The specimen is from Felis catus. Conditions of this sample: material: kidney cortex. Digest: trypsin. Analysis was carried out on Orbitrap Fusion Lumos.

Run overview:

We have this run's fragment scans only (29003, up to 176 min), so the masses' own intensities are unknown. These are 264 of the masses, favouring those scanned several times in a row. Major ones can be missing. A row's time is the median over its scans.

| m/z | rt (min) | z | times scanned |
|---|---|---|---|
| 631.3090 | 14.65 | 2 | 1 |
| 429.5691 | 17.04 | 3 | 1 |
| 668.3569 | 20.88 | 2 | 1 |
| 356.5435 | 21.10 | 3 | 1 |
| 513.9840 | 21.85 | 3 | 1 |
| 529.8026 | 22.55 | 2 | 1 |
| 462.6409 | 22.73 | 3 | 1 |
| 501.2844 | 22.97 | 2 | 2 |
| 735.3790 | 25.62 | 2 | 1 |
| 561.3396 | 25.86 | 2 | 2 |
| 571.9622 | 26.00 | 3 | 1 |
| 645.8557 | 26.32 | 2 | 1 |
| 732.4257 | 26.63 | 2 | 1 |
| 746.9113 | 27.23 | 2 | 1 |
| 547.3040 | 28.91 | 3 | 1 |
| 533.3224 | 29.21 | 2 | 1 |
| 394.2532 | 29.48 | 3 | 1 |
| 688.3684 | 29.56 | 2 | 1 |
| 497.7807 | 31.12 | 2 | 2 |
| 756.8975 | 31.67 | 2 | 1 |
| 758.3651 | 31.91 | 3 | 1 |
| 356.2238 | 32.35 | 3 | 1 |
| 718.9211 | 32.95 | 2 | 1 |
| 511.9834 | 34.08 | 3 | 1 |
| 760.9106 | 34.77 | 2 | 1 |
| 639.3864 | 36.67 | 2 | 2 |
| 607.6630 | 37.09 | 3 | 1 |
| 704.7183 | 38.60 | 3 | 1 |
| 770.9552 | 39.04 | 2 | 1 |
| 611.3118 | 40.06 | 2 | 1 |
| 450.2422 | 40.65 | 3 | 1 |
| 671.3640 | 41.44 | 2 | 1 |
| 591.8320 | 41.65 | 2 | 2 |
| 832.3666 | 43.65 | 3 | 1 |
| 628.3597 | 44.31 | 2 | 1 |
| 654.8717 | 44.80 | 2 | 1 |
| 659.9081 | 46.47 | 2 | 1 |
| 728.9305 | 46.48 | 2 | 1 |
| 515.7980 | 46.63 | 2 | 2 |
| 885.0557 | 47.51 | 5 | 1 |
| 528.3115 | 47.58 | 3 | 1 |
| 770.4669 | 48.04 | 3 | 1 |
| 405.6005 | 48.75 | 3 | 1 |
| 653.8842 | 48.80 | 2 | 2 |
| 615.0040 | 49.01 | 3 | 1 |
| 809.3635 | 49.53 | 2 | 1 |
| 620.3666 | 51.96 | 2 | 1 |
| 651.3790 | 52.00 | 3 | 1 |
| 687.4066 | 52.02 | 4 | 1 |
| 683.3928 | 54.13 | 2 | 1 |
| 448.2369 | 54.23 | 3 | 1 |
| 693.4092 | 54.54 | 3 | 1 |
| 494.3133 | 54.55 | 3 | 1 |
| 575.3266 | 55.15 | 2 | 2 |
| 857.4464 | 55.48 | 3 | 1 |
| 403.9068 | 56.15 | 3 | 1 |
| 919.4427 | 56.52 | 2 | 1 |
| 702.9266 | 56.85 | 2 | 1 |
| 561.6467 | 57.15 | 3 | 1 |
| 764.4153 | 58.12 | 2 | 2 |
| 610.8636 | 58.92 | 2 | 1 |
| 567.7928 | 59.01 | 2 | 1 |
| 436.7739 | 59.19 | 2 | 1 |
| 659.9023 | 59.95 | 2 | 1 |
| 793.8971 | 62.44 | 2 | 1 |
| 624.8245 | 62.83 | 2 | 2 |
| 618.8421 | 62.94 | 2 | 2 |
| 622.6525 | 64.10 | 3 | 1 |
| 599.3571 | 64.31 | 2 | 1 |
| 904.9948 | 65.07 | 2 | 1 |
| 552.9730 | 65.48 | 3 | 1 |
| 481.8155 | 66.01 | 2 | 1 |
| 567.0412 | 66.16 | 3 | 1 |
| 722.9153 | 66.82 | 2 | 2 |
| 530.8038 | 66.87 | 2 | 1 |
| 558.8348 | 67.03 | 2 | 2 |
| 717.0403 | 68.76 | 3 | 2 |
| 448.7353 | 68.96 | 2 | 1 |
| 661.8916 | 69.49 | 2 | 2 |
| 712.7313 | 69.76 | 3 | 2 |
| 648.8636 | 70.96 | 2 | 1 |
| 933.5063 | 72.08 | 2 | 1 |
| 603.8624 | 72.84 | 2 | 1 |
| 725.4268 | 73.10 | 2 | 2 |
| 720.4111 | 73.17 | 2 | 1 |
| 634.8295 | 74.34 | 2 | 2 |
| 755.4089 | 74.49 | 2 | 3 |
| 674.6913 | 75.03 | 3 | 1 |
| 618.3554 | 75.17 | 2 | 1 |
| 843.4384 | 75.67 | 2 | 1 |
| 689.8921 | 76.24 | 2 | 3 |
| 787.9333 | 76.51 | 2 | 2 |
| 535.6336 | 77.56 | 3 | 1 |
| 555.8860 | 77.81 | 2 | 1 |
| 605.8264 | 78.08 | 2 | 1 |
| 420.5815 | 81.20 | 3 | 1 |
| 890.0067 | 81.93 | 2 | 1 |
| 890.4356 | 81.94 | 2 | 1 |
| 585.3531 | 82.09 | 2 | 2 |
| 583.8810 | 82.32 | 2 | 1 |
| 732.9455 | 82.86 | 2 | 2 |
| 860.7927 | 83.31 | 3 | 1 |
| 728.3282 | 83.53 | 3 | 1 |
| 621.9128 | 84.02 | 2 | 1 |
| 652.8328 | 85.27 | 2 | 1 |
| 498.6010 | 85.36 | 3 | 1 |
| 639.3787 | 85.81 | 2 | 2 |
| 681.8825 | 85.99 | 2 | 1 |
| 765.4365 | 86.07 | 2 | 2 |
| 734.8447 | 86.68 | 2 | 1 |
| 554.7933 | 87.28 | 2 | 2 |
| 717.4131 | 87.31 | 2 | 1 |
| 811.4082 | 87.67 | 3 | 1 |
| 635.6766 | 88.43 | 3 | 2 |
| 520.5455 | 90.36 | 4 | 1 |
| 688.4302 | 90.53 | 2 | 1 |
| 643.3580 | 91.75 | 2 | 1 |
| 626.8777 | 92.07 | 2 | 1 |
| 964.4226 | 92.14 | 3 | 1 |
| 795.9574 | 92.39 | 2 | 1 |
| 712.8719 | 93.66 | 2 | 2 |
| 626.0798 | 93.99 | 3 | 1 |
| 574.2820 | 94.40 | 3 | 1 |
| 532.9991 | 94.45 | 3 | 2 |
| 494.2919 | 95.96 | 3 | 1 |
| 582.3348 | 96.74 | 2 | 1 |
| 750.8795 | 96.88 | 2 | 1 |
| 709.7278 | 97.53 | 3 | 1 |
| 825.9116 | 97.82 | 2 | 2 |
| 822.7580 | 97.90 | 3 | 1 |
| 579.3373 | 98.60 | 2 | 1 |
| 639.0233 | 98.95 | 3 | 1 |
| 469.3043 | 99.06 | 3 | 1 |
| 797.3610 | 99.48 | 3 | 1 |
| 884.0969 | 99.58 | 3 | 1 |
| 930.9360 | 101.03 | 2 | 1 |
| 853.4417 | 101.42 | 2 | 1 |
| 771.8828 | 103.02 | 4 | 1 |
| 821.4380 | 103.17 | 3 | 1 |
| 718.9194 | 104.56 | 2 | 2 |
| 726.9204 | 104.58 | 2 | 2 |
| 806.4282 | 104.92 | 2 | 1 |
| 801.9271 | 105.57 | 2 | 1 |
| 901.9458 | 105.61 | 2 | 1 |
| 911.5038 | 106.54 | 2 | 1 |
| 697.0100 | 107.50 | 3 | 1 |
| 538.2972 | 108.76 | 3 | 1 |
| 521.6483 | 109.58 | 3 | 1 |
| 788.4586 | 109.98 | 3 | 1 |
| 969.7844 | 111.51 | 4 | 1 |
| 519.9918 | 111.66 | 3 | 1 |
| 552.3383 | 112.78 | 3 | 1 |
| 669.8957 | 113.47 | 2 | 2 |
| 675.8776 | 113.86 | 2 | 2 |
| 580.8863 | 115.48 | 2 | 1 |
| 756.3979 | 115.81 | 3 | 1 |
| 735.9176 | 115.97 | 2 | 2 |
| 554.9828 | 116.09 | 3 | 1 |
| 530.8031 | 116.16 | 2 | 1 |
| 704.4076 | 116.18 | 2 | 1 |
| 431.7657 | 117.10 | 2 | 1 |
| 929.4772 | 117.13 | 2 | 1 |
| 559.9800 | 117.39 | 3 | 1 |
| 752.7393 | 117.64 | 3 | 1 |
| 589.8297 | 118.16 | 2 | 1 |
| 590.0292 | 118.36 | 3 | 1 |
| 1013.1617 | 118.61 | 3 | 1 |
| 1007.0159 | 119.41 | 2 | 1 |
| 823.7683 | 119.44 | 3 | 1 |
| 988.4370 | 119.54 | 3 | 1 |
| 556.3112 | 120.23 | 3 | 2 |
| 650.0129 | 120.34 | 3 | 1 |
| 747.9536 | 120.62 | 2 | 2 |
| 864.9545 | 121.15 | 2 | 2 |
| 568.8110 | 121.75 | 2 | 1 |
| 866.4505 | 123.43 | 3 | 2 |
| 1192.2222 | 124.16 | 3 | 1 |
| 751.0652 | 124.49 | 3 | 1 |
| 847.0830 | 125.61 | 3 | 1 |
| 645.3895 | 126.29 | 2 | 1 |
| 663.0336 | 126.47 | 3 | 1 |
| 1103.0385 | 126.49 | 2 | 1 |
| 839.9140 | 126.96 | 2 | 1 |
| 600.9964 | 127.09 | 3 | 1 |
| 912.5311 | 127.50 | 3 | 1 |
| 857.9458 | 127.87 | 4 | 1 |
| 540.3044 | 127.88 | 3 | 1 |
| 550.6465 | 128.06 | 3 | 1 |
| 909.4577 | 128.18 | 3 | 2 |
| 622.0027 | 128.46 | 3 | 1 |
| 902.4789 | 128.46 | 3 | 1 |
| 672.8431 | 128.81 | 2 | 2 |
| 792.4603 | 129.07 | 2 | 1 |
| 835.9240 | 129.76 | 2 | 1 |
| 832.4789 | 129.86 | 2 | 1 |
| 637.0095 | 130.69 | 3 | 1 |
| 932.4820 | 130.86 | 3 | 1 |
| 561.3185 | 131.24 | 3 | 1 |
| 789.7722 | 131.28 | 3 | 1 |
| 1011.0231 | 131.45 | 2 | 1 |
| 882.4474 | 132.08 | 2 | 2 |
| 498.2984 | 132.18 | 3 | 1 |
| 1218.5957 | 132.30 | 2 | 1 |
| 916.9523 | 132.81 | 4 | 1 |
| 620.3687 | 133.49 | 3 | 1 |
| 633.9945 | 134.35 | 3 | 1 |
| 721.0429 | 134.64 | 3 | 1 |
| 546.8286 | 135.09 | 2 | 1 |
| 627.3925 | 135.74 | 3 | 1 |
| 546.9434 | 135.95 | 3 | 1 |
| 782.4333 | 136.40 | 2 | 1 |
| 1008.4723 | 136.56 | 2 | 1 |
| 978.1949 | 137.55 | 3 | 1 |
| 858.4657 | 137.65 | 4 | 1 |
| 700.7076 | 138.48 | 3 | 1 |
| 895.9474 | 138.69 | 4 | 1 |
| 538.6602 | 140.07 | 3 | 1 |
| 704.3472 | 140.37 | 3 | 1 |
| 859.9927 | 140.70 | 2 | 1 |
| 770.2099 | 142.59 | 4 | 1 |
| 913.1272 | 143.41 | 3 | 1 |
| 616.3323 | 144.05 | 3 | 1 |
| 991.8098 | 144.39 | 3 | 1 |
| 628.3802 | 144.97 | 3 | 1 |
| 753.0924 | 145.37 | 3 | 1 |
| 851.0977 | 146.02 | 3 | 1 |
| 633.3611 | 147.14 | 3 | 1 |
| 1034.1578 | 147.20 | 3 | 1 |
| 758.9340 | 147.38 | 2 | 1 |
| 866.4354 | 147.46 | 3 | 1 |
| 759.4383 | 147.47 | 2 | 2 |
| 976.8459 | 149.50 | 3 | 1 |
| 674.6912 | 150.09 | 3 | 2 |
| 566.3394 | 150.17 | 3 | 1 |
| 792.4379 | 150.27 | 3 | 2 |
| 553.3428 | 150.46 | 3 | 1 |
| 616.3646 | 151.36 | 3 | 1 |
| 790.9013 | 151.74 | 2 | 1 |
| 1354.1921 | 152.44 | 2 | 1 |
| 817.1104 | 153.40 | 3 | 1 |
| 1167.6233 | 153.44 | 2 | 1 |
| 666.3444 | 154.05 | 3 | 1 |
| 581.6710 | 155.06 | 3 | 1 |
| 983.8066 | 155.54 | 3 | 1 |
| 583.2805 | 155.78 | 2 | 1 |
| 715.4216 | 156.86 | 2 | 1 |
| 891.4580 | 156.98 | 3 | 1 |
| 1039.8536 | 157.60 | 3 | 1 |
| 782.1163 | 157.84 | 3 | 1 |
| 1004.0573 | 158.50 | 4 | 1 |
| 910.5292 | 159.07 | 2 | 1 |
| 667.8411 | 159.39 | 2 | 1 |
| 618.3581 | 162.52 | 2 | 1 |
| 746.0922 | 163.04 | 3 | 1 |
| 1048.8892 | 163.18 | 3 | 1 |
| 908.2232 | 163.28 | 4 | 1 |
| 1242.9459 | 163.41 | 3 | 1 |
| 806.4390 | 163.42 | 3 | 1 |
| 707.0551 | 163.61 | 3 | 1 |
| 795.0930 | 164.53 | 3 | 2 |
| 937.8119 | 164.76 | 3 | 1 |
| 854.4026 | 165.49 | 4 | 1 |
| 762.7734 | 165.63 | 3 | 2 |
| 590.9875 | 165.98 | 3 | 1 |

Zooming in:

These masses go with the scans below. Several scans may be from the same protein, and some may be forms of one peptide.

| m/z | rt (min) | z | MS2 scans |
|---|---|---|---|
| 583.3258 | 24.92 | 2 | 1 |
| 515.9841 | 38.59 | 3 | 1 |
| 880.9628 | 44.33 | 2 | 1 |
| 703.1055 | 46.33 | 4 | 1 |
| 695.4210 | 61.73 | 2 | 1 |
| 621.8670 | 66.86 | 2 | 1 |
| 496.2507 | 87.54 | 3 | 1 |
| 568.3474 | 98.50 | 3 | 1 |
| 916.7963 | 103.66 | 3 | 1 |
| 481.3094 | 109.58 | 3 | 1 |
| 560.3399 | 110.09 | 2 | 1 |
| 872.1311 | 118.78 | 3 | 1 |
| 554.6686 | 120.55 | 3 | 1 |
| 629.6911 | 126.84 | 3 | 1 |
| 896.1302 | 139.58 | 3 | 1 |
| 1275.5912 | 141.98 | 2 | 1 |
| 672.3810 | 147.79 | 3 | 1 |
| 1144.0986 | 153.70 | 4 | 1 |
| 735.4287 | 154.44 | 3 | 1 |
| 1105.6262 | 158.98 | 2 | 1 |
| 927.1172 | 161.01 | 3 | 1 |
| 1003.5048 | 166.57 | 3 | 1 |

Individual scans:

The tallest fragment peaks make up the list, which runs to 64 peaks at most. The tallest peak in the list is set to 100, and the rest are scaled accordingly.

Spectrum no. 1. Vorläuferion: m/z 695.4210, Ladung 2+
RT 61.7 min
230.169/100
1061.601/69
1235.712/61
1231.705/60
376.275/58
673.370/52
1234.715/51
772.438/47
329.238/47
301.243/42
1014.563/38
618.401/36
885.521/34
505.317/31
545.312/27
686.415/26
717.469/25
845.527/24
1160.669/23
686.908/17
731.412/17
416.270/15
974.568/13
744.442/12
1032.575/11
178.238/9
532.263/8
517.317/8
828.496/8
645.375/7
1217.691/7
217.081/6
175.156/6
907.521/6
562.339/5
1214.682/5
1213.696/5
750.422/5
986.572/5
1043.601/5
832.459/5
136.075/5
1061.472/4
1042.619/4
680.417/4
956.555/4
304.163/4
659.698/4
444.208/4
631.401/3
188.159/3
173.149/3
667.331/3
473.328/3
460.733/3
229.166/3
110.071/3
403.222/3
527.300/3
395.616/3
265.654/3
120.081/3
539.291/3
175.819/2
Assignments: 376.275 y1 +K(tmt); 505.317 y2 +E; 618.401 y3 +L; 717.469 y4 +V; 845.527 y5 +Q; 974.568 y6 +E; 1061.601 y7 +S; 329.238 b1 +(tmt)-V; 416.270 b2 +S; 545.312 b3 +E; 673.370 b4 +Q; 772.438 b5 +V; 885.521 b6 +L; 1014.563 b7 +E; 828.496 y5-NH3; 956.555 y6-H2O; 527.300 b3-H2O; 301.243 a1; 517.317 a3; 645.375 a4; 744.442 a5; 986.572 a7; 686.415 precursor-H2O++; 686.908 precursor-NH3++; 217.081 internal-SE; 444.208 internal-SEQV; 230.169 whole tag
Top hit: (tmt)-VSEQVLEK(tmt) (prob. 99%)

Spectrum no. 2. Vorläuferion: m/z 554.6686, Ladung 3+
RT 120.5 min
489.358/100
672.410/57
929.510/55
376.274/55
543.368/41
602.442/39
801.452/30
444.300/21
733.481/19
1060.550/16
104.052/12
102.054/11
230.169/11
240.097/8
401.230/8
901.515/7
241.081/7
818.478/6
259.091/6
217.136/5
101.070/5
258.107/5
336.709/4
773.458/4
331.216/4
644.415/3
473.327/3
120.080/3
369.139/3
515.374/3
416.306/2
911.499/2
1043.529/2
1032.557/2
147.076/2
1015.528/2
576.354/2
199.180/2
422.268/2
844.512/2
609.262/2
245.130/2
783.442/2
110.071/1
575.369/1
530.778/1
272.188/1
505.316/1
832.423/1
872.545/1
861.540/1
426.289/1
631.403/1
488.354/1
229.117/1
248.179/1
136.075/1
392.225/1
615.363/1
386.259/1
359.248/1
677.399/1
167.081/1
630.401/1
Assignments: 376.274 y1 +K(tmt); 489.358 y2 +L; 602.442 y3 +I; 733.481 y4 +M; 861.540 y5 +Q; 331.216 b1 +(tmt)-T; 444.300 b2 +I; 543.368 b3 +V; 672.410 b4 +E; 801.452 b5 +E; 929.510 b6 +Q; 1060.550 b7 +M; 359.248 y1-NH3; 844.512 y5-NH3; 426.289 b2-H2O; 783.442 b5-H2O; 911.499 b6-H2O; 1043.529 b7-NH3; 416.306 a2; 515.374 a3; 644.415 a4; 773.458 a5; 901.515 a6; 1032.557 a7; 217.136 internal-MI-CO; 229.117 internal-VE; 240.097 internal-EQ-H2O; 241.081 internal-EE-H2O; 245.130 internal-MI; 258.107 internal-EQ; 259.091 internal-EE; 101.070 imm. Q; 102.054 imm. E; 104.052 imm. M; 230.169 whole tag
Top hit: (tmt)-TIVEEQMILK(tmt) (prob. 99%)

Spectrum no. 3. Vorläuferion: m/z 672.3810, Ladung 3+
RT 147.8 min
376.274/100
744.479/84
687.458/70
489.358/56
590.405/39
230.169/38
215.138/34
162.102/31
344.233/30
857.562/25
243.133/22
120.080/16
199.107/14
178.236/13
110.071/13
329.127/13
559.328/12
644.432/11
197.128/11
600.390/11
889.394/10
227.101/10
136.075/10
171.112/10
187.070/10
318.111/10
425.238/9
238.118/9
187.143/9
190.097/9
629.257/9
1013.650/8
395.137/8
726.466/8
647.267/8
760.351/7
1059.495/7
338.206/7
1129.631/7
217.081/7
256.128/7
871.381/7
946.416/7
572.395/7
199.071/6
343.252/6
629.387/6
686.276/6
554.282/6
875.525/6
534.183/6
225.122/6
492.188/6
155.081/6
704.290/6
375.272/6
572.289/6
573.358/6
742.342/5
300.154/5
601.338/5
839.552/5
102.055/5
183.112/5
Assignments: 376.274 y1 +K(tmt); 489.358 y2 +I; 590.405 y3 +T; 687.458 y4 +P; 344.233 y4++; 744.479 y5 +G; 857.562 y6 +L; 1013.650 y8 +GV; 243.133 b2 +EI; 572.289 b5 +ISE; 760.351 b7 +MG; 889.394 b8 +E; 1059.495 b10 +LG; 572.395 y3-H2O; 726.466 y5-H2O; 839.552 y6-H2O; 225.122 b2-H2O; 338.206 b3-H2O; 425.238 b4-H2O; 554.282 b5-H2O; 742.342 b7-H2O; 871.381 b8-H2O; 102.055 a1; 215.138 a2; 155.081 internal-GP; 171.112 internal-LG; 187.070 internal-GE; 199.071 internal-SE-H2O; 199.107 internal-PT; 217.081 internal-SE; 238.118 internal-GPT-H2O; 256.128 internal-GPT; 300.154 internal-GEL; 318.111 internal-EMG; 230.169 whole tag
Top hit: EIISEMGELGVLGPTIK(tmt) (prob. 99%)

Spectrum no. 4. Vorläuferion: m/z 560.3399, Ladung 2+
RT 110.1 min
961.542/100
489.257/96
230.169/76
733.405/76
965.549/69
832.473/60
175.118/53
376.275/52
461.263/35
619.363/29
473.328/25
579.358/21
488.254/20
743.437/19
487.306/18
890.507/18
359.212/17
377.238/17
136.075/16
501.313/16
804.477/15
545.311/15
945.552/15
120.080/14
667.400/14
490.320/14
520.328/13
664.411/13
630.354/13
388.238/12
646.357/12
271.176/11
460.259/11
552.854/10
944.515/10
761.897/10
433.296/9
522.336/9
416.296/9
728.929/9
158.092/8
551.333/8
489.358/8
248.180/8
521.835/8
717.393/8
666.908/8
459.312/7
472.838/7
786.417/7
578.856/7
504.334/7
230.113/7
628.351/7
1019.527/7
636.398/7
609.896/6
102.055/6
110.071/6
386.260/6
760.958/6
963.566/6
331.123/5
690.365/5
Assignments: 175.118 y1 +R; 630.354 y5; 743.437 y6 +L; 377.238 b1 +(tmt)-F; 490.320 b2 +L; 733.405 b4 +QD; 832.473 b5 +V; 945.552 b6 +L; 158.092 y1-NH3; 271.176 y2-NH3; 804.477 a5; 551.333 precursor-H2O++; 120.080 imm. F; 230.169 whole tag
Top hit: (tmt)-FLQDVLR (prob. 90%)

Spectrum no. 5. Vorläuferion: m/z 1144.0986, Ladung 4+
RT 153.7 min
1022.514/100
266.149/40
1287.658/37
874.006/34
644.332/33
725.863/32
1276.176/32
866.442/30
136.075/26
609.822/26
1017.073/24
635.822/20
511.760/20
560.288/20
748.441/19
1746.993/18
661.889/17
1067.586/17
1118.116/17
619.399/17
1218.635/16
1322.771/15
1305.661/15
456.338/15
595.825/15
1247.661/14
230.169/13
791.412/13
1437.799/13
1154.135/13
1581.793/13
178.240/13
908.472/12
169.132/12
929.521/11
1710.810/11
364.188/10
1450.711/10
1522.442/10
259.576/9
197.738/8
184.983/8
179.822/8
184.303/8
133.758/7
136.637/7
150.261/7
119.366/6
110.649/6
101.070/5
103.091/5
Assignments: 866.442 y7; 1322.771 y9 +VK(tmt); 661.889 y9++; 1437.799 y10 +D; 1746.993 y13 +PVL; 874.006 y13++; 1017.073 y16++ +GTQ; 1067.586 y17++ +T; 1118.116 y18++ +T; 1247.661 y21++ +GMA; 1276.176 y22++ +G; 456.338 b2 +(tmt)-LL; 619.399 b3 +Y; 748.441 b4 +E; 908.472 b5 +C(cam); 1022.514 b6 +N; 1218.635 b8 +PV; 1305.661 b9 +S; 1581.793 b11 +YI; 929.521 y14-NH3++; 1287.658 b9-H2O; 1450.711 b10-H2O; 364.188 internal-SYI; 101.070 imm. Q; 136.075 imm. Y; 230.169 whole tag
Top hit: (tmt)-LLYEC(cam)NPVSYIIEQAGGMATTGTQPVLDVK(tmt)PESIHQR (prob. 90%)

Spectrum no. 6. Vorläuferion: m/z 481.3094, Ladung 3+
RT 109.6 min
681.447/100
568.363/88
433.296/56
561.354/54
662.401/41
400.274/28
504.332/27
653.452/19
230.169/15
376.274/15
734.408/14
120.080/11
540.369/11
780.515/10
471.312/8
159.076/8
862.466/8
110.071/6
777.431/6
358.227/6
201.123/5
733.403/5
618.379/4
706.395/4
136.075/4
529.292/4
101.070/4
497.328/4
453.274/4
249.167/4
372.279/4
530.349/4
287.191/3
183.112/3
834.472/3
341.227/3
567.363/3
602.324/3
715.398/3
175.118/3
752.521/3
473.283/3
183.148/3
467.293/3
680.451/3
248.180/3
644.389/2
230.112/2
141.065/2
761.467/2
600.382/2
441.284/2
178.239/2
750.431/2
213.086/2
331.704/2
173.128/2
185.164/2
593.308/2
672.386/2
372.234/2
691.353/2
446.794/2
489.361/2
Assignments: 376.274 y1 +K(tmt); 433.296 y2 +G; 504.332 y3 +A; 561.354 y4 +G; 662.401 y5 +T; 331.704 y5++; 761.467 y6 +V; 287.191 b1 +(tmt)-G; 400.274 b2 +L; 497.328 b3 +P; 568.363 b4 +A; 681.447 b5 +L; 780.515 b6 +V; 644.389 y5-H2O; 372.234 y6-H2O++; 372.279 a2; 540.369 a4; 653.452 a5; 752.521 a6; 141.065 internal-TG-H2O; 159.076 internal-TG; 173.128 internal-VT-CO; 183.112 internal-VT-H2O; 201.123 internal-VT; 230.112 internal-TGA; 230.169 whole tag
Top hit: (tmt)-GLPALVTGAGK(tmt) (prob. 99%)

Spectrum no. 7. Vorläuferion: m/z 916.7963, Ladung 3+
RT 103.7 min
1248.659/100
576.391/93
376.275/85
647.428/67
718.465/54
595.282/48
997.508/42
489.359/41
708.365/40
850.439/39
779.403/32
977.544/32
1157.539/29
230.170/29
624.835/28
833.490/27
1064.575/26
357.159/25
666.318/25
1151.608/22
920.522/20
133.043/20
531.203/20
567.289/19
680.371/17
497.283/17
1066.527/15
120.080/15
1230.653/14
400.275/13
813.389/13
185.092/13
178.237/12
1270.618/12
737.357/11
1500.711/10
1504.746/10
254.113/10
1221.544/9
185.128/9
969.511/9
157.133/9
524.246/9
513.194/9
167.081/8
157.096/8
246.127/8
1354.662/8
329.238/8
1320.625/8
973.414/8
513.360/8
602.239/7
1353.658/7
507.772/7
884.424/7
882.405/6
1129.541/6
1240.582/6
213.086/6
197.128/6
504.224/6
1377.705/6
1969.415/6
Assignments: 376.275 y1 +K(tmt); 489.359 y2 +I; 576.391 y3 +S; 647.428 y4 +A; 718.465 y5 +A; 833.490 y6 +D; 920.522 y7 +S; 977.544 y8 +G; 1064.575 y9 +S; 1151.608 y10 +S; 1248.659 y11 +P; 624.835 y11++; 1377.705 y12 +E; 185.128 b2 +LA; 595.282 b6; 708.365 b7 +I; 779.403 b8 +A; 850.439 b9 +A; 997.508 b10 +F; 1157.539 b11 +C(cam); 1270.618 b12 +L; 1500.711 b14 +TE; 1230.653 y11-H2O; 1353.658 b13-H2O; 157.133 a2; 567.289 a6; 680.371 a7; 969.511 a10; 1129.541 a11; 157.096 internal-PS-CO; 167.081 internal-PS-H2O; 185.092 internal-PS; 531.203 internal-PSSGSD; 120.080 imm. F; 133.043 imm. C(cam); 230.170 whole tag; 1354.662 b13-H2O M+1
Top hit: LASGEHIAAFC(cam)LTEPSSGSDAASIK(tmt) (prob. 99%)

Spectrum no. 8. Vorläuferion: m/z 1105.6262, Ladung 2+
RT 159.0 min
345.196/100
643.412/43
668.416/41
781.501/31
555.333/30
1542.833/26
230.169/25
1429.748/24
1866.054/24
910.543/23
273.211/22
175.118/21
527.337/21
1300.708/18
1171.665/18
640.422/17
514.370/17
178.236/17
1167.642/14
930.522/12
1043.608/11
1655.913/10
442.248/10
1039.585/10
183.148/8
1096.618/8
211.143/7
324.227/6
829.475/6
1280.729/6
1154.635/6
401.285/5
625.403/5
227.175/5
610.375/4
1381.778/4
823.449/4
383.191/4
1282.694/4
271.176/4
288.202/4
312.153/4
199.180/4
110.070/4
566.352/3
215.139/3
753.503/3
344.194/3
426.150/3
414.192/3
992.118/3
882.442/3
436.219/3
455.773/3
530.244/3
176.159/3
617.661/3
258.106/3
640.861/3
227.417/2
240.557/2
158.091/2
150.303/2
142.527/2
Assignments: 175.118 y1 +R; 288.202 y2 +I; 401.285 y3 +L; 514.370 y4 +I; 643.412 y5 +E; 829.475 y7 +AD; 930.522 y8 +T; 1043.608 y9 +L; 1171.665 y10 +Q; 1300.708 y11 +E; 1429.748 y12 +E; 1542.833 y13 +L; 1655.913 y14 +L; 1866.054 y16 +PL; 345.196 b1 +(tmt)-D; 442.248 b2 +P; 555.333 b3 +L; 668.416 b4 +L; 781.501 b5 +L; 910.543 b6 +E; 1039.585 b7 +E; 1167.642 b8 +Q; 1280.729 b9 +L; 1381.778 b10 +T; 158.091 y1-NH3; 271.176 y2-NH3; 625.403 y5-H2O; 1154.635 y10-NH3; 1282.694 y11-H2O; 527.337 a3; 640.422 a4; 753.503 a5; 1096.618 precursor-H2O++; 183.148 internal-PL-CO; 199.180 internal-LL-CO; 211.143 internal-PL; 215.139 internal-LT; 227.175 internal-LL; 258.106 internal-EQ; 324.227 internal-PLL; 566.352 internal-PLLLE; 230.169 whole tag
Top hit: (tmt)-DPLLLEEQLTADEILIR (prob. 99%)

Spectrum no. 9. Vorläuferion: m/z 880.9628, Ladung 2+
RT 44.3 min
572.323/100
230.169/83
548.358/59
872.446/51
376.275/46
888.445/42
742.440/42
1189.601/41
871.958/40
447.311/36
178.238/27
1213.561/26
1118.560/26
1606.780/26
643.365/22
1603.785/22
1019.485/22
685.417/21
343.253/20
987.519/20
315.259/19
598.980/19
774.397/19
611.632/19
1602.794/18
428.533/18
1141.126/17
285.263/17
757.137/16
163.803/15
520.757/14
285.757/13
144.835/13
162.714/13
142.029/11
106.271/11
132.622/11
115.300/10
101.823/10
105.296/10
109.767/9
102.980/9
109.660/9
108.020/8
Assignments: 376.275 y1 +K(tmt); 447.311 y2 +A; 548.358 y3 +T; 685.417 y4 +H; 742.440 y5 +G; 987.519 y7 +NM; 1118.560 y8 +M; 1189.601 y9 +A; 343.253 b1 +(tmt)-I; 572.323 b3 +ND; 643.365 b4 +A; 774.397 b5 +M; 888.445 b6 +N; 1019.485 b7 +M; 1213.561 b9 +GH; 315.259 a1; 871.958 precursor-H2O++; 872.446 precursor-NH3++; 230.169 whole tag
Top hit: (tmt)-INDAMNMGHTAK(tmt) (prob. 99%)

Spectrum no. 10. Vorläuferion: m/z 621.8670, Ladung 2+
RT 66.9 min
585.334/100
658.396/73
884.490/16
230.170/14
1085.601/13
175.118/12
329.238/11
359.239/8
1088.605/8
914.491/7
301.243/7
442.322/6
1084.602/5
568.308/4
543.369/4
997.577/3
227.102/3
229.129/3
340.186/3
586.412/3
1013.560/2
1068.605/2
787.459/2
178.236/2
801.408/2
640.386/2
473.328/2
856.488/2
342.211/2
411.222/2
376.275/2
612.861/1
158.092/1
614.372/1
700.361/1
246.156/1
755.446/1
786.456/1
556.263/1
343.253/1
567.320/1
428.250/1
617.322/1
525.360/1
Assignments: 175.118 y1 +R; 246.156 y2 +A; 359.239 y3 +I; 585.334 y5 +PE; 700.361 y6 +D; 801.408 y7 +T; 914.491 y8 +L; 329.238 b1 +(tmt)-V; 442.322 b2 +L; 543.369 b3 +T; 658.396 b4 +D; 755.446 b5 +P; 884.490 b6 +E; 997.577 b7 +I; 1068.605 b8 +A; 158.092 y1-NH3; 229.129 y2-NH3; 342.211 y3-NH3; 567.320 y5-H2O; 568.308 y5-NH3; 525.360 b3-H2O; 640.386 b4-H2O; 301.243 a1; 612.861 precursor-H2O++; 227.102 internal-PE; 340.186 internal-PEI; 411.222 internal-PEIA; 230.170 whole tag
Top hit: (tmt)-VLTDPEIAR (prob. 99%)

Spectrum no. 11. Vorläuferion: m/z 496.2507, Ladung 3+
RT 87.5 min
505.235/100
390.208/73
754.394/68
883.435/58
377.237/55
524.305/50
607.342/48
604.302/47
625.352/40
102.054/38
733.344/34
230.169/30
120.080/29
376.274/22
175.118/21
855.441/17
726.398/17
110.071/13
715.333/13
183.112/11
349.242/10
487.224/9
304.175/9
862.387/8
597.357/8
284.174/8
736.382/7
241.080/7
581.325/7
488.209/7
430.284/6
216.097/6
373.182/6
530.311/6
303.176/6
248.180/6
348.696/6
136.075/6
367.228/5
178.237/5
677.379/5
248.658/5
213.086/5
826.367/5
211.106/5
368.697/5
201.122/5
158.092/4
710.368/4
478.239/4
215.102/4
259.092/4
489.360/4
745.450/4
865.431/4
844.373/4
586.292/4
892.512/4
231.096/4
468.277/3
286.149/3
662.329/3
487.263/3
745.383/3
Assignments: 175.118 y1 +R; 303.176 y2 +Q; 390.208 y3 +S; 505.235 y4 +D; 604.302 y5 +V; 733.344 y6 +E; 862.387 y7 +E; 377.237 b1 +(tmt)-F; 524.305 b2 +F; 625.352 b3 +T; 754.394 b4 +E; 883.435 b5 +E; 158.092 y1-NH3; 286.149 y2-NH3; 373.182 y3-NH3; 487.224 y4-H2O; 488.209 y4-NH3; 586.292 y5-H2O; 715.333 y6-H2O; 844.373 y7-H2O; 607.342 b3-H2O; 736.382 b4-H2O; 865.431 b5-H2O; 349.242 a1; 597.357 a3; 726.398 a4; 855.441 a5; 213.086 internal-TE-H2O; 215.102 internal-VD; 216.097 internal-SQ; 231.096 internal-TE; 241.080 internal-EE-H2O; 259.092 internal-EE; 102.054 imm. E; 120.080 imm. F; 230.169 whole tag
Top hit: (tmt)-FFTEEVDSQR (prob. 99%)

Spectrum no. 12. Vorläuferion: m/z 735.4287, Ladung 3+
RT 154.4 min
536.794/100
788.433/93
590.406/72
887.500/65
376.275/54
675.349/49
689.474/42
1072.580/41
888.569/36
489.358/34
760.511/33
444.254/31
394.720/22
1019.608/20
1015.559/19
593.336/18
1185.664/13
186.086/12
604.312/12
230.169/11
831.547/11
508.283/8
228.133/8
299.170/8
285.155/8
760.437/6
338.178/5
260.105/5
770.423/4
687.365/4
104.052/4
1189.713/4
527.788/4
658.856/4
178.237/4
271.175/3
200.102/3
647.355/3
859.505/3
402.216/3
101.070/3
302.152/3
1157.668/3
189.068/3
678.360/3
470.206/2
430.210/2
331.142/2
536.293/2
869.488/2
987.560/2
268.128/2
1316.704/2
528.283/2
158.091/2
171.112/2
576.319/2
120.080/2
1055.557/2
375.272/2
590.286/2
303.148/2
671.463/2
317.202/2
Assignments: 376.275 y1 +K(tmt); 489.358 y2 +L; 590.406 y3 +T; 689.474 y4 +V; 760.511 y5 +A; 831.547 y6 +A; 888.569 y7 +G; 1019.608 y8 +M; 1189.713 y10 +GL; 317.202 b1 +(tmt)-S; 604.312 b4 +TGE; 675.349 b5 +A; 788.433 b6 +L; 887.500 b7 +V; 1015.559 b8 +Q; 1072.580 b9 +G; 1185.664 b10 +L; 1316.704 b11 +M; 671.463 y4-H2O; 770.423 b6-H2O; 869.488 b7-H2O; 1055.557 b9-NH3; 576.319 a4; 647.355 a5; 760.437 a6; 859.505 a7; 987.560 a8; 1157.668 a10; 158.091 internal-QG-CO; 171.112 internal-GL; 186.086 internal-QG; 189.068 internal-MG; 200.102 internal-GAA; 228.133 internal-VQ; 260.105 internal-MGA; 285.155 internal-VQG; 299.170 internal-QGL; 302.152 internal-GLM; 331.142 internal-MGAA; 430.210 internal-QGLM; 101.070 imm. Q; 104.052 imm. M; 230.169 whole tag
Top hit: (tmt)-STGEALVQGLMGAAVTLK(tmt) (prob. 99%)

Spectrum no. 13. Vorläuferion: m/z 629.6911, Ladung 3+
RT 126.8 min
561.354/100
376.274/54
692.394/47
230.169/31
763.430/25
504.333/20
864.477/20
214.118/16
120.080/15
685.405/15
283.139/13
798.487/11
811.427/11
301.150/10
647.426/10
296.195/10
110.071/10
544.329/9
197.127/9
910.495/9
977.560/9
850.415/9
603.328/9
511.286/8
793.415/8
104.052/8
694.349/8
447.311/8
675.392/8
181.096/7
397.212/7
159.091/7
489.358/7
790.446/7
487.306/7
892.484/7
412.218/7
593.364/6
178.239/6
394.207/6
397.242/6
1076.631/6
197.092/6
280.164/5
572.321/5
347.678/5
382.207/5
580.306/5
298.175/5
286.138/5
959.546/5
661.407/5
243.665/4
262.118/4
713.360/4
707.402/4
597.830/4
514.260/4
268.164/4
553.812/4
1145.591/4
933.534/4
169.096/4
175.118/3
Assignments: 376.274 y1 +K(tmt); 504.333 y2 +Q; 561.354 y3 +G; 692.394 y4 +M; 763.430 y5 +A; 864.477 y6 +T; 977.560 y7 +L; 1076.631 y8 +V; 214.118 b2 +VN; 301.150 b3 +S; 514.260 b5 +VN; 811.427 b8 +PTV; 910.495 b9 +V; 487.306 y2-NH3; 544.329 y3-NH3; 959.546 y7-H2O; 197.092 b2-NH3; 283.139 b3-H2O; 382.207 b4-H2O; 694.349 b7-H2O; 793.415 b8-H2O; 892.484 b9-H2O; 280.164 internal-PTV-H2O; 298.175 internal-PTV; 397.242 internal-PTVV; 412.218 internal-VNPT; 104.052 imm. M; 230.169 whole tag
Top hit: VNSVNPTVVLTAMGQK(tmt) (prob. 99%)

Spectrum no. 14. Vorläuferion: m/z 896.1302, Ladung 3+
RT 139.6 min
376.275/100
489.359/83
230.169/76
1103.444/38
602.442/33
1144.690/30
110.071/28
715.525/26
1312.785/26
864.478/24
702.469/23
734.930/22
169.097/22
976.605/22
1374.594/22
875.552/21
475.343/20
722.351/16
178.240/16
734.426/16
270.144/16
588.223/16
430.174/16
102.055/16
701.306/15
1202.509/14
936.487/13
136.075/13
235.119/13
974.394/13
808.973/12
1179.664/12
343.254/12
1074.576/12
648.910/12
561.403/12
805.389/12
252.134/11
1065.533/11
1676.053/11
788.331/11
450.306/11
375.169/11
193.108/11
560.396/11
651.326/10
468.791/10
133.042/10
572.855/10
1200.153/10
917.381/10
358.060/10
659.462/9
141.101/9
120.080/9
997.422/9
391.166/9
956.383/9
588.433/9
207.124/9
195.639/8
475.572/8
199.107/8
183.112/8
Assignments: 376.275 y1 +K(tmt); 489.359 y2 +L; 602.442 y3 +I; 715.525 y4 +L; 875.552 y5 +C(cam); 976.605 y6 +T; 1144.690 y8 +PA; 572.855 y8++; 1312.785 y10 +PA; 588.223 b5; 701.306 b6 +I; 788.331 b7 +S; 917.381 b8 +E; 974.394 b9 +G; 1103.444 b10 +E; 1202.509 b11 +V; 1374.594 b13 +TA; 734.426 y12-NH3++; 956.383 b9-H2O; 141.101 internal-AP-CO; 169.097 internal-AP; 252.134 internal-TAP-H2O; 270.144 internal-TAP; 375.169 internal-TC(cam)L; 430.174 internal-PATC(cam); 102.055 imm. E; 110.071 imm. H; 120.080 imm. F; 133.042 imm. C(cam); 230.169 whole tag; 734.930 y12-NH3++ M+1
Top hit: HMGFDISEGEVTAPAPATC(cam)LILK(tmt) (prob. 99%)

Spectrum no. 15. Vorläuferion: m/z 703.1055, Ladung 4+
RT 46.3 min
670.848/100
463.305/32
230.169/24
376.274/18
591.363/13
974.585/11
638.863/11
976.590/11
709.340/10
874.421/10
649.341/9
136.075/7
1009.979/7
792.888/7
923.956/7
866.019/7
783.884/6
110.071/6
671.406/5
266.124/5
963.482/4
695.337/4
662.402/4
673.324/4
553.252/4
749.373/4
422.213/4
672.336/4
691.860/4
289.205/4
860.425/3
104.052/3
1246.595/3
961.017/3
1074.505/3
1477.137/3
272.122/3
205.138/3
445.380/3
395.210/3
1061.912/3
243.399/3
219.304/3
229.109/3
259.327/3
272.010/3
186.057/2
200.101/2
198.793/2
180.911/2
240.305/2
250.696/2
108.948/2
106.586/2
Assignments: 376.274 y1 +K(tmt); 463.305 y2 +S; 591.363 y3 +Q; 662.402 y4 +A; 963.482 y7 +GDE; 266.124 b2 +HQ; 422.213 b4 +GV; 553.252 b5 +M; 709.340 b7 +VG; 691.860 b11++; 749.373 b12++ +D; 792.888 b13++ +S; 874.421 b14++ +Y; 923.956 b15++ +V; 1009.979 b17++ +GD; 1074.505 b18++ +E; 783.884 b13-H2O++; 272.122 internal-VGD; 104.052 imm. M; 110.071 imm. H; 136.075 imm. Y; 230.169 whole tag
Top hit: HQGVMVGMGQK(tmt)DSYVGDEAQSK(tmt) (prob. 99%)

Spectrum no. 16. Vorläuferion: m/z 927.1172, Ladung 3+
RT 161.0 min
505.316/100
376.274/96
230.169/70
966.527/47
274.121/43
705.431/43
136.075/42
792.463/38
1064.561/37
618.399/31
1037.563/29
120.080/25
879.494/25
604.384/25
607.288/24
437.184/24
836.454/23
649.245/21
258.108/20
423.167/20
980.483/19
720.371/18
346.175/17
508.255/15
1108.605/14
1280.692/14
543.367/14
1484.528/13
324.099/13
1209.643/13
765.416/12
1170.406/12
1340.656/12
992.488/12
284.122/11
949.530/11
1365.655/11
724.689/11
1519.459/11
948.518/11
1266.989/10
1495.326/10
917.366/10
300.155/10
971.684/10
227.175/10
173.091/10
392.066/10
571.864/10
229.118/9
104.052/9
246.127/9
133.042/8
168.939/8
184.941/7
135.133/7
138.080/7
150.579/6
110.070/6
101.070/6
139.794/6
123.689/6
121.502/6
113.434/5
Assignments: 376.274 y1 +K(tmt); 505.316 y2 +E; 618.399 y3 +L; 705.431 y4 +S; 792.463 y5 +S; 879.494 y6 +S; 966.527 y7 +S; 1037.563 y8 +A; 1108.605 y9 +A; 1209.643 y10 +T; 1280.692 y11 +A; 274.121 b2 +LC(cam); 437.184 b3 +Y; 607.288 b5 +VA; 720.371 b6 +L; 948.518 y7-H2O; 246.127 a2; 173.091 internal-AT; 229.118 internal-LD; 258.108 internal-EQ; 300.155 internal-ALD; 324.099 internal-C(cam)Y; 423.167 internal-C(cam)YV; 101.070 imm. Q; 104.052 imm. M; 120.080 imm. F; 133.042 imm. C(cam); 136.075 imm. Y; 230.169 whole tag
Top hit: LC(cam)YVALDFEQEMATAASSSSLEK(tmt) (prob. 99%)

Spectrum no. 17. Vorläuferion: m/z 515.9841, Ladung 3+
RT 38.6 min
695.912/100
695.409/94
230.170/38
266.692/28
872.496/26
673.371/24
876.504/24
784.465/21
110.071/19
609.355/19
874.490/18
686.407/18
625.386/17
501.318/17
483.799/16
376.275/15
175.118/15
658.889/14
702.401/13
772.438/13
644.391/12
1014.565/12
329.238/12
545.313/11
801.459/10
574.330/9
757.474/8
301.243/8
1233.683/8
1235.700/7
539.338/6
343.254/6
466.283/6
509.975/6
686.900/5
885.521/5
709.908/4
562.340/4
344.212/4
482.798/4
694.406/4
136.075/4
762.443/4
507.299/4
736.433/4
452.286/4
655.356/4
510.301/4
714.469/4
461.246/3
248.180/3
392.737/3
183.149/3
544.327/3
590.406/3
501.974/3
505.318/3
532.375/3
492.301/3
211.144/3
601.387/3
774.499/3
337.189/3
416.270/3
Relative to scan 1, this peptide measures about 156.10 Da heavier. The peaks in common include that scan's b1, b2, b3, b4, b5, b6 and b7. Moved by the same mass: that scan's y1 to 532.375 (y2 here), y3 to 774.499 (y4 here).
Assignments: 175.118 y1 +R; 532.375 y2 +K(tmt); 266.692 y2++; 774.499 y4 +LE; 501.318 y6++ +QV; 609.355 y8++ +SE; 329.238 b1 +(tmt)-V; 416.270 b2 +S; 545.313 b3 +E; 673.371 b4 +Q; 772.438 b5 +V; 885.521 b6 +L; 1014.565 b7 +E; 644.391 y3-NH3; 757.474 y4-NH3; 655.356 b4-H2O; 301.243 a1; 509.975 precursor-H2O+++; 230.170 whole tag
Top hit: (tmt)-VSEQVLEK(tmt)R (prob. 99%)

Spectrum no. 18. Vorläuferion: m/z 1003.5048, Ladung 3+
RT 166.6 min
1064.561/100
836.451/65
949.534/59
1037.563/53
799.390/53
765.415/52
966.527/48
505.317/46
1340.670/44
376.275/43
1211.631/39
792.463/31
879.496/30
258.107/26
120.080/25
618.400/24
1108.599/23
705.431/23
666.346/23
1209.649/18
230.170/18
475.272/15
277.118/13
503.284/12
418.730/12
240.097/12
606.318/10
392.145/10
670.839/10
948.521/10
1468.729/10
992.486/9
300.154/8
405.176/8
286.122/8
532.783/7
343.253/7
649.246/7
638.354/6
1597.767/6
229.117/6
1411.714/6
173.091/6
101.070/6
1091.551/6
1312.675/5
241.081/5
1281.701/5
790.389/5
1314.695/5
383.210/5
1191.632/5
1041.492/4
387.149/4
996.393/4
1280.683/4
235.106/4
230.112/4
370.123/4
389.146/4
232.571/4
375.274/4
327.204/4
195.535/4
Against scan 16, the neutral mass is about 229.16 Da heavier. Recurring here: that scan's y4, y5, y6, y7, y8, y9, y10 and y11. Moved by the same mass: scan 16's b2 to 503.284, b3 to 666.346, b5 to 836.451, b6 to 949.534.
Assignments: 376.275 y1 +K(tmt); 505.317 y2 +E; 618.400 y3 +L; 705.431 y4 +S; 792.463 y5 +S; 879.496 y6 +S; 966.527 y7 +S; 1037.563 y8 +A; 1108.599 y9 +A; 1209.649 y10 +T; 1280.683 y11 +A; 1411.714 y12 +M; 343.253 b1 +(tmt)-L; 503.284 b2 +C(cam); 666.346 b3 +Y; 765.415 b4 +V; 836.451 b5 +A; 949.534 b6 +L; 1064.561 b7 +D; 1211.631 b8 +F; 1340.670 b9 +E; 1468.729 b10 +Q; 1597.767 b11 +E; 948.521 y7-H2O; 1191.632 y10-H2O; 638.354 a3; 1312.675 a9; 173.091 internal-AT; 229.117 internal-LD; 230.112 internal-AAS; 240.097 internal-EQ-H2O; 258.107 internal-EQ; 277.118 internal-FE; 300.154 internal-ALD; 387.149 internal-EQE; 389.146 internal-QEM; 392.145 internal-DFE; 405.176 internal-FEQ; 101.070 imm. Q; 120.080 imm. F; 230.170 whole tag
Top hit: (tmt)-LC(cam)YVALDFEQEMATAASSSSLEK(tmt) (prob. 99%)

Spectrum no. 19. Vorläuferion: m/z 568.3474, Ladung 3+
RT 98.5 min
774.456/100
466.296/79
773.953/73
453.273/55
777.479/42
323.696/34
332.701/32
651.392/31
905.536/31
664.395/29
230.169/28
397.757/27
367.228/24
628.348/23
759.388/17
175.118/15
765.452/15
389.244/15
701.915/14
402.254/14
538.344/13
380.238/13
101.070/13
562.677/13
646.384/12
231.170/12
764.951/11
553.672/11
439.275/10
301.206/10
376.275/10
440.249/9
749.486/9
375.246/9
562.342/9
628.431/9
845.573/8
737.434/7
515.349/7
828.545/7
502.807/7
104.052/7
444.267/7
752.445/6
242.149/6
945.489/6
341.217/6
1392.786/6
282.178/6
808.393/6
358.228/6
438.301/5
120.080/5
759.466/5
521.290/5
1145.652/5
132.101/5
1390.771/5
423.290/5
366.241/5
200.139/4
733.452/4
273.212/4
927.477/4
Assignments: 175.118 y1 +R; 845.573 y5; 423.290 y5++; 538.344 y7++ +MV; 651.392 y9++ +PE; 701.915 y10++ +T; 301.206 b1 +(tmt)-A; 402.254 b2 +T; 628.348 b4 +PE; 759.388 b5 +M; 945.489 b7 +VS; 515.349 y2-NH3; 628.431 y3-NH3; 828.545 y5-NH3; 927.477 b7-H2O; 273.212 a1; 562.342 precursor-H2O+++; 104.052 imm. M; 230.169 whole tag; 562.677 precursor-H2O+++ M+1
Top hit: (tmt)-ATPEMVSLLK(tmt)R (prob. 99%)

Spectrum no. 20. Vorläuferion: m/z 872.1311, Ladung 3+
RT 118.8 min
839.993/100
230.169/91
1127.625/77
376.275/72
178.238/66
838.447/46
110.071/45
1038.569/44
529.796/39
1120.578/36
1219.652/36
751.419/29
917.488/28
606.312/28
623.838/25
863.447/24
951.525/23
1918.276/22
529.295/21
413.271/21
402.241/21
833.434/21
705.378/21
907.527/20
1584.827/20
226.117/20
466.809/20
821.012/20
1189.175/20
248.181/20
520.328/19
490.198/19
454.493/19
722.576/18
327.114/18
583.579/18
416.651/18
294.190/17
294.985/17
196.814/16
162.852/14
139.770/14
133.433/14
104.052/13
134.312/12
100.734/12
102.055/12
Assignments: 376.275 y1 +K(tmt); 520.328 y3 +GS; 917.488 y6 +YAY; 1127.625 y8 +PI; 606.312 b4; 705.378 b5 +V; 833.434 b6 +Q; 1120.578 b9 +SSL; 1219.652 b10 +V; 623.838 y9-H2O++; 104.052 imm. M; 110.071 imm. H; 230.169 whole tag
Top hit: (tmt)-SAMSVQSSLVMHPIYAYGSK(tmt) (prob. 99%)

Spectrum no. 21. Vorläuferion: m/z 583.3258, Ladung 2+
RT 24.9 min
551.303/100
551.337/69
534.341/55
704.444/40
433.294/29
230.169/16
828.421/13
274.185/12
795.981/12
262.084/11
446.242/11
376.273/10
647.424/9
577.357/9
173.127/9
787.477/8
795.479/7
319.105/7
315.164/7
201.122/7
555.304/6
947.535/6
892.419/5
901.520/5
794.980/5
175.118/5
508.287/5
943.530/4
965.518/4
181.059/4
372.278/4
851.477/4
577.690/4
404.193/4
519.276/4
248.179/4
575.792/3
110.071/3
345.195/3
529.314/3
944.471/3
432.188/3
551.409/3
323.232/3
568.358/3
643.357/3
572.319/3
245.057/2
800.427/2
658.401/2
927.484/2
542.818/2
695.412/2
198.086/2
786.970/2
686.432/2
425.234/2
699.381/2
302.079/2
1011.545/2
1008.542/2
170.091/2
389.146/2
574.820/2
Assignments: 376.273 y1 +K(tmt); 433.294 y2 +G; 534.341 y3 +T; 647.424 y4 +L; 704.444 y5 +G; 851.477 y6 +M(ox); 965.518 y7 +N; 201.122 b2 +TV; 315.164 b3 +N; 686.432 y5-H2O; 787.477 y6-CH4SO; 901.520 y7-CH4SO; 173.127 a2; 319.105 internal-NM(ox)G; 432.188 internal-NM(ox)GL; 230.169 whole tag
Top hit: TVNM(ox)GLTGK(tmt) (prob. 99%)

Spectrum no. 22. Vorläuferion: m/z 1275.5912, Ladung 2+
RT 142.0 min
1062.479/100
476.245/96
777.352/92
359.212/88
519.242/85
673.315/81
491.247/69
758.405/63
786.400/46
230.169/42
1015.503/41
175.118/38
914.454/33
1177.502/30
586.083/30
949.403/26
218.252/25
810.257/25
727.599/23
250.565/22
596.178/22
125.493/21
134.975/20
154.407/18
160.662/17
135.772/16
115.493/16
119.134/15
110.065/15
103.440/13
Assignments: 175.118 y1 +R; 476.245 y4 +ATE; 777.352 y6 +WD; 949.403 y8 +GD; 1062.479 y9 +L; 1177.502 y10 +D; 359.212 b1 +(tmt)-E; 519.242 b2 +C(cam); 673.315 b4 +PG; 786.400 b5 +I; 914.454 b6 +Q; 1015.503 b7 +T; 491.247 a2; 758.405 a5; 230.169 whole tag
Top hit: (tmt)-EC(cam)PGIQTVC(cam)VDLGDWDATER (prob. 99%)

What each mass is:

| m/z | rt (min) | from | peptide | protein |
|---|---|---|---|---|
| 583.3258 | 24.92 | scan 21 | TVNM(ox)GLTGK(tmt) | ACAD9 |
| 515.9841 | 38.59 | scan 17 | (tmt)-VSEQVLEK(tmt)R | ACAD9 |
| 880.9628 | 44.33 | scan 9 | (tmt)-INDAMNMGHTAK(tmt) | COQ9 |
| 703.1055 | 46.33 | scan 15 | HQGVMVGMGQK(tmt)DSYVGDEAQSK(tmt) | ACTB |
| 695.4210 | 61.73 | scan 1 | (tmt)-VSEQVLEK(tmt) | ACAD9 |
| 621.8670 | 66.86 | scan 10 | (tmt)-VLTDPEIAR | Carbonyl reductase [NADPH] 2-like (A0ABI7Y459) |
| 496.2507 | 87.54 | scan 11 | (tmt)-FFTEEVDSQR | ACAD9 |
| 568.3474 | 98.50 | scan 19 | (tmt)-ATPEMVSLLK(tmt)R | GCDH |
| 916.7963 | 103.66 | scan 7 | LASGEHIAAFC(cam)LTEPSSGSDAASIK(tmt) | ACAD9 |
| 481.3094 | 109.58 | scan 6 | (tmt)-GLPALVTGAGK(tmt) | Carbonyl reductase [NADPH] 2-like (A0ABI7Y459) |
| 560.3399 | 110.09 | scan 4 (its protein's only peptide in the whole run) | (tmt)-FLQDVLR | ZDBF2 (rests on one peptide) |
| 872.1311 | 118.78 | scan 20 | (tmt)-SAMSVQSSLVMHPIYAYGSK(tmt) | GCDH |
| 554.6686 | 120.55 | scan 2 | (tmt)-TIVEEQMILK(tmt) | ACAD9 |
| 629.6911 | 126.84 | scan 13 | VNSVNPTVVLTAMGQK(tmt) | Carbonyl reductase [NADPH] 2-like (A0ABI7Y459) |
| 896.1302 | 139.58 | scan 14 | HMGFDISEGEVTAPAPATC(cam)LILK(tmt) | LHPP |
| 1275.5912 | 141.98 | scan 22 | (tmt)-EC(cam)PGIQTVC(cam)VDLGDWDATER | Carbonyl reductase [NADPH] 2-like (A0ABI7Y459) |
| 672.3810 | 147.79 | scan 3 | EIISEMGELGVLGPTIK(tmt) | GCDH |
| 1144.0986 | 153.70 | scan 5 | (tmt)-LLYEC(cam)NPVSYIIEQAGGMATTGTQPVLDVK(tmt)PESIHQR | FBP2 |
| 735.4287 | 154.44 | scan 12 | (tmt)-STGEALVQGLMGAAVTLK(tmt) | COQ9 |
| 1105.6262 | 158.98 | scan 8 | (tmt)-DPLLLEEQLTADEILIR | GCDH |
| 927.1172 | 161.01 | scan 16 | LC(cam)YVALDFEQEMATAASSSSLEK(tmt) | ACTB |
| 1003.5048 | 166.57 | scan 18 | (tmt)-LC(cam)YVALDFEQEMATAASSSSLEK(tmt) | ACTB |

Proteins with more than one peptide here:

- Scans 1, 2, 7, 11, 17 and 21: 6 peptides of Acyl-CoA dehydrogenase family member 9 (ACAD9, A0ABI7WV79). These scans cover residues 77-86, 169-193, 478-486, 522-531 and 601-609 of its 621 residues.
- Scans 3, 8, 19 and 20: 4 peptides of Glutaryl-CoA dehydrogenase, mitochondrial (GCDH, A0ABI8ART4). These scans cover residues 52-68, 95-111, 139-158 and 362-372 of its 438 residues.
- Scans 6, 10, 13 and 22: 4 peptides of Carbonyl reductase [NADPH] 2-like (A0ABI7Y459). These scans cover residues 77-87, 120-139 and 244-268 of its 314 residues.
- Scans 9 and 12: 2 peptides of Ubiquinone biosynthesis protein (COQ9, A0ABI7VW95). These scans cover residues 411-422 and 426-443 of its 452 residues.
- Scans 15, 16 and 18: 2 peptides of Actin, cytoplasmic 1 (ACTB, A0ABI7WIJ4). These scans cover residues 40-61 and 216-238 of its 375 residues.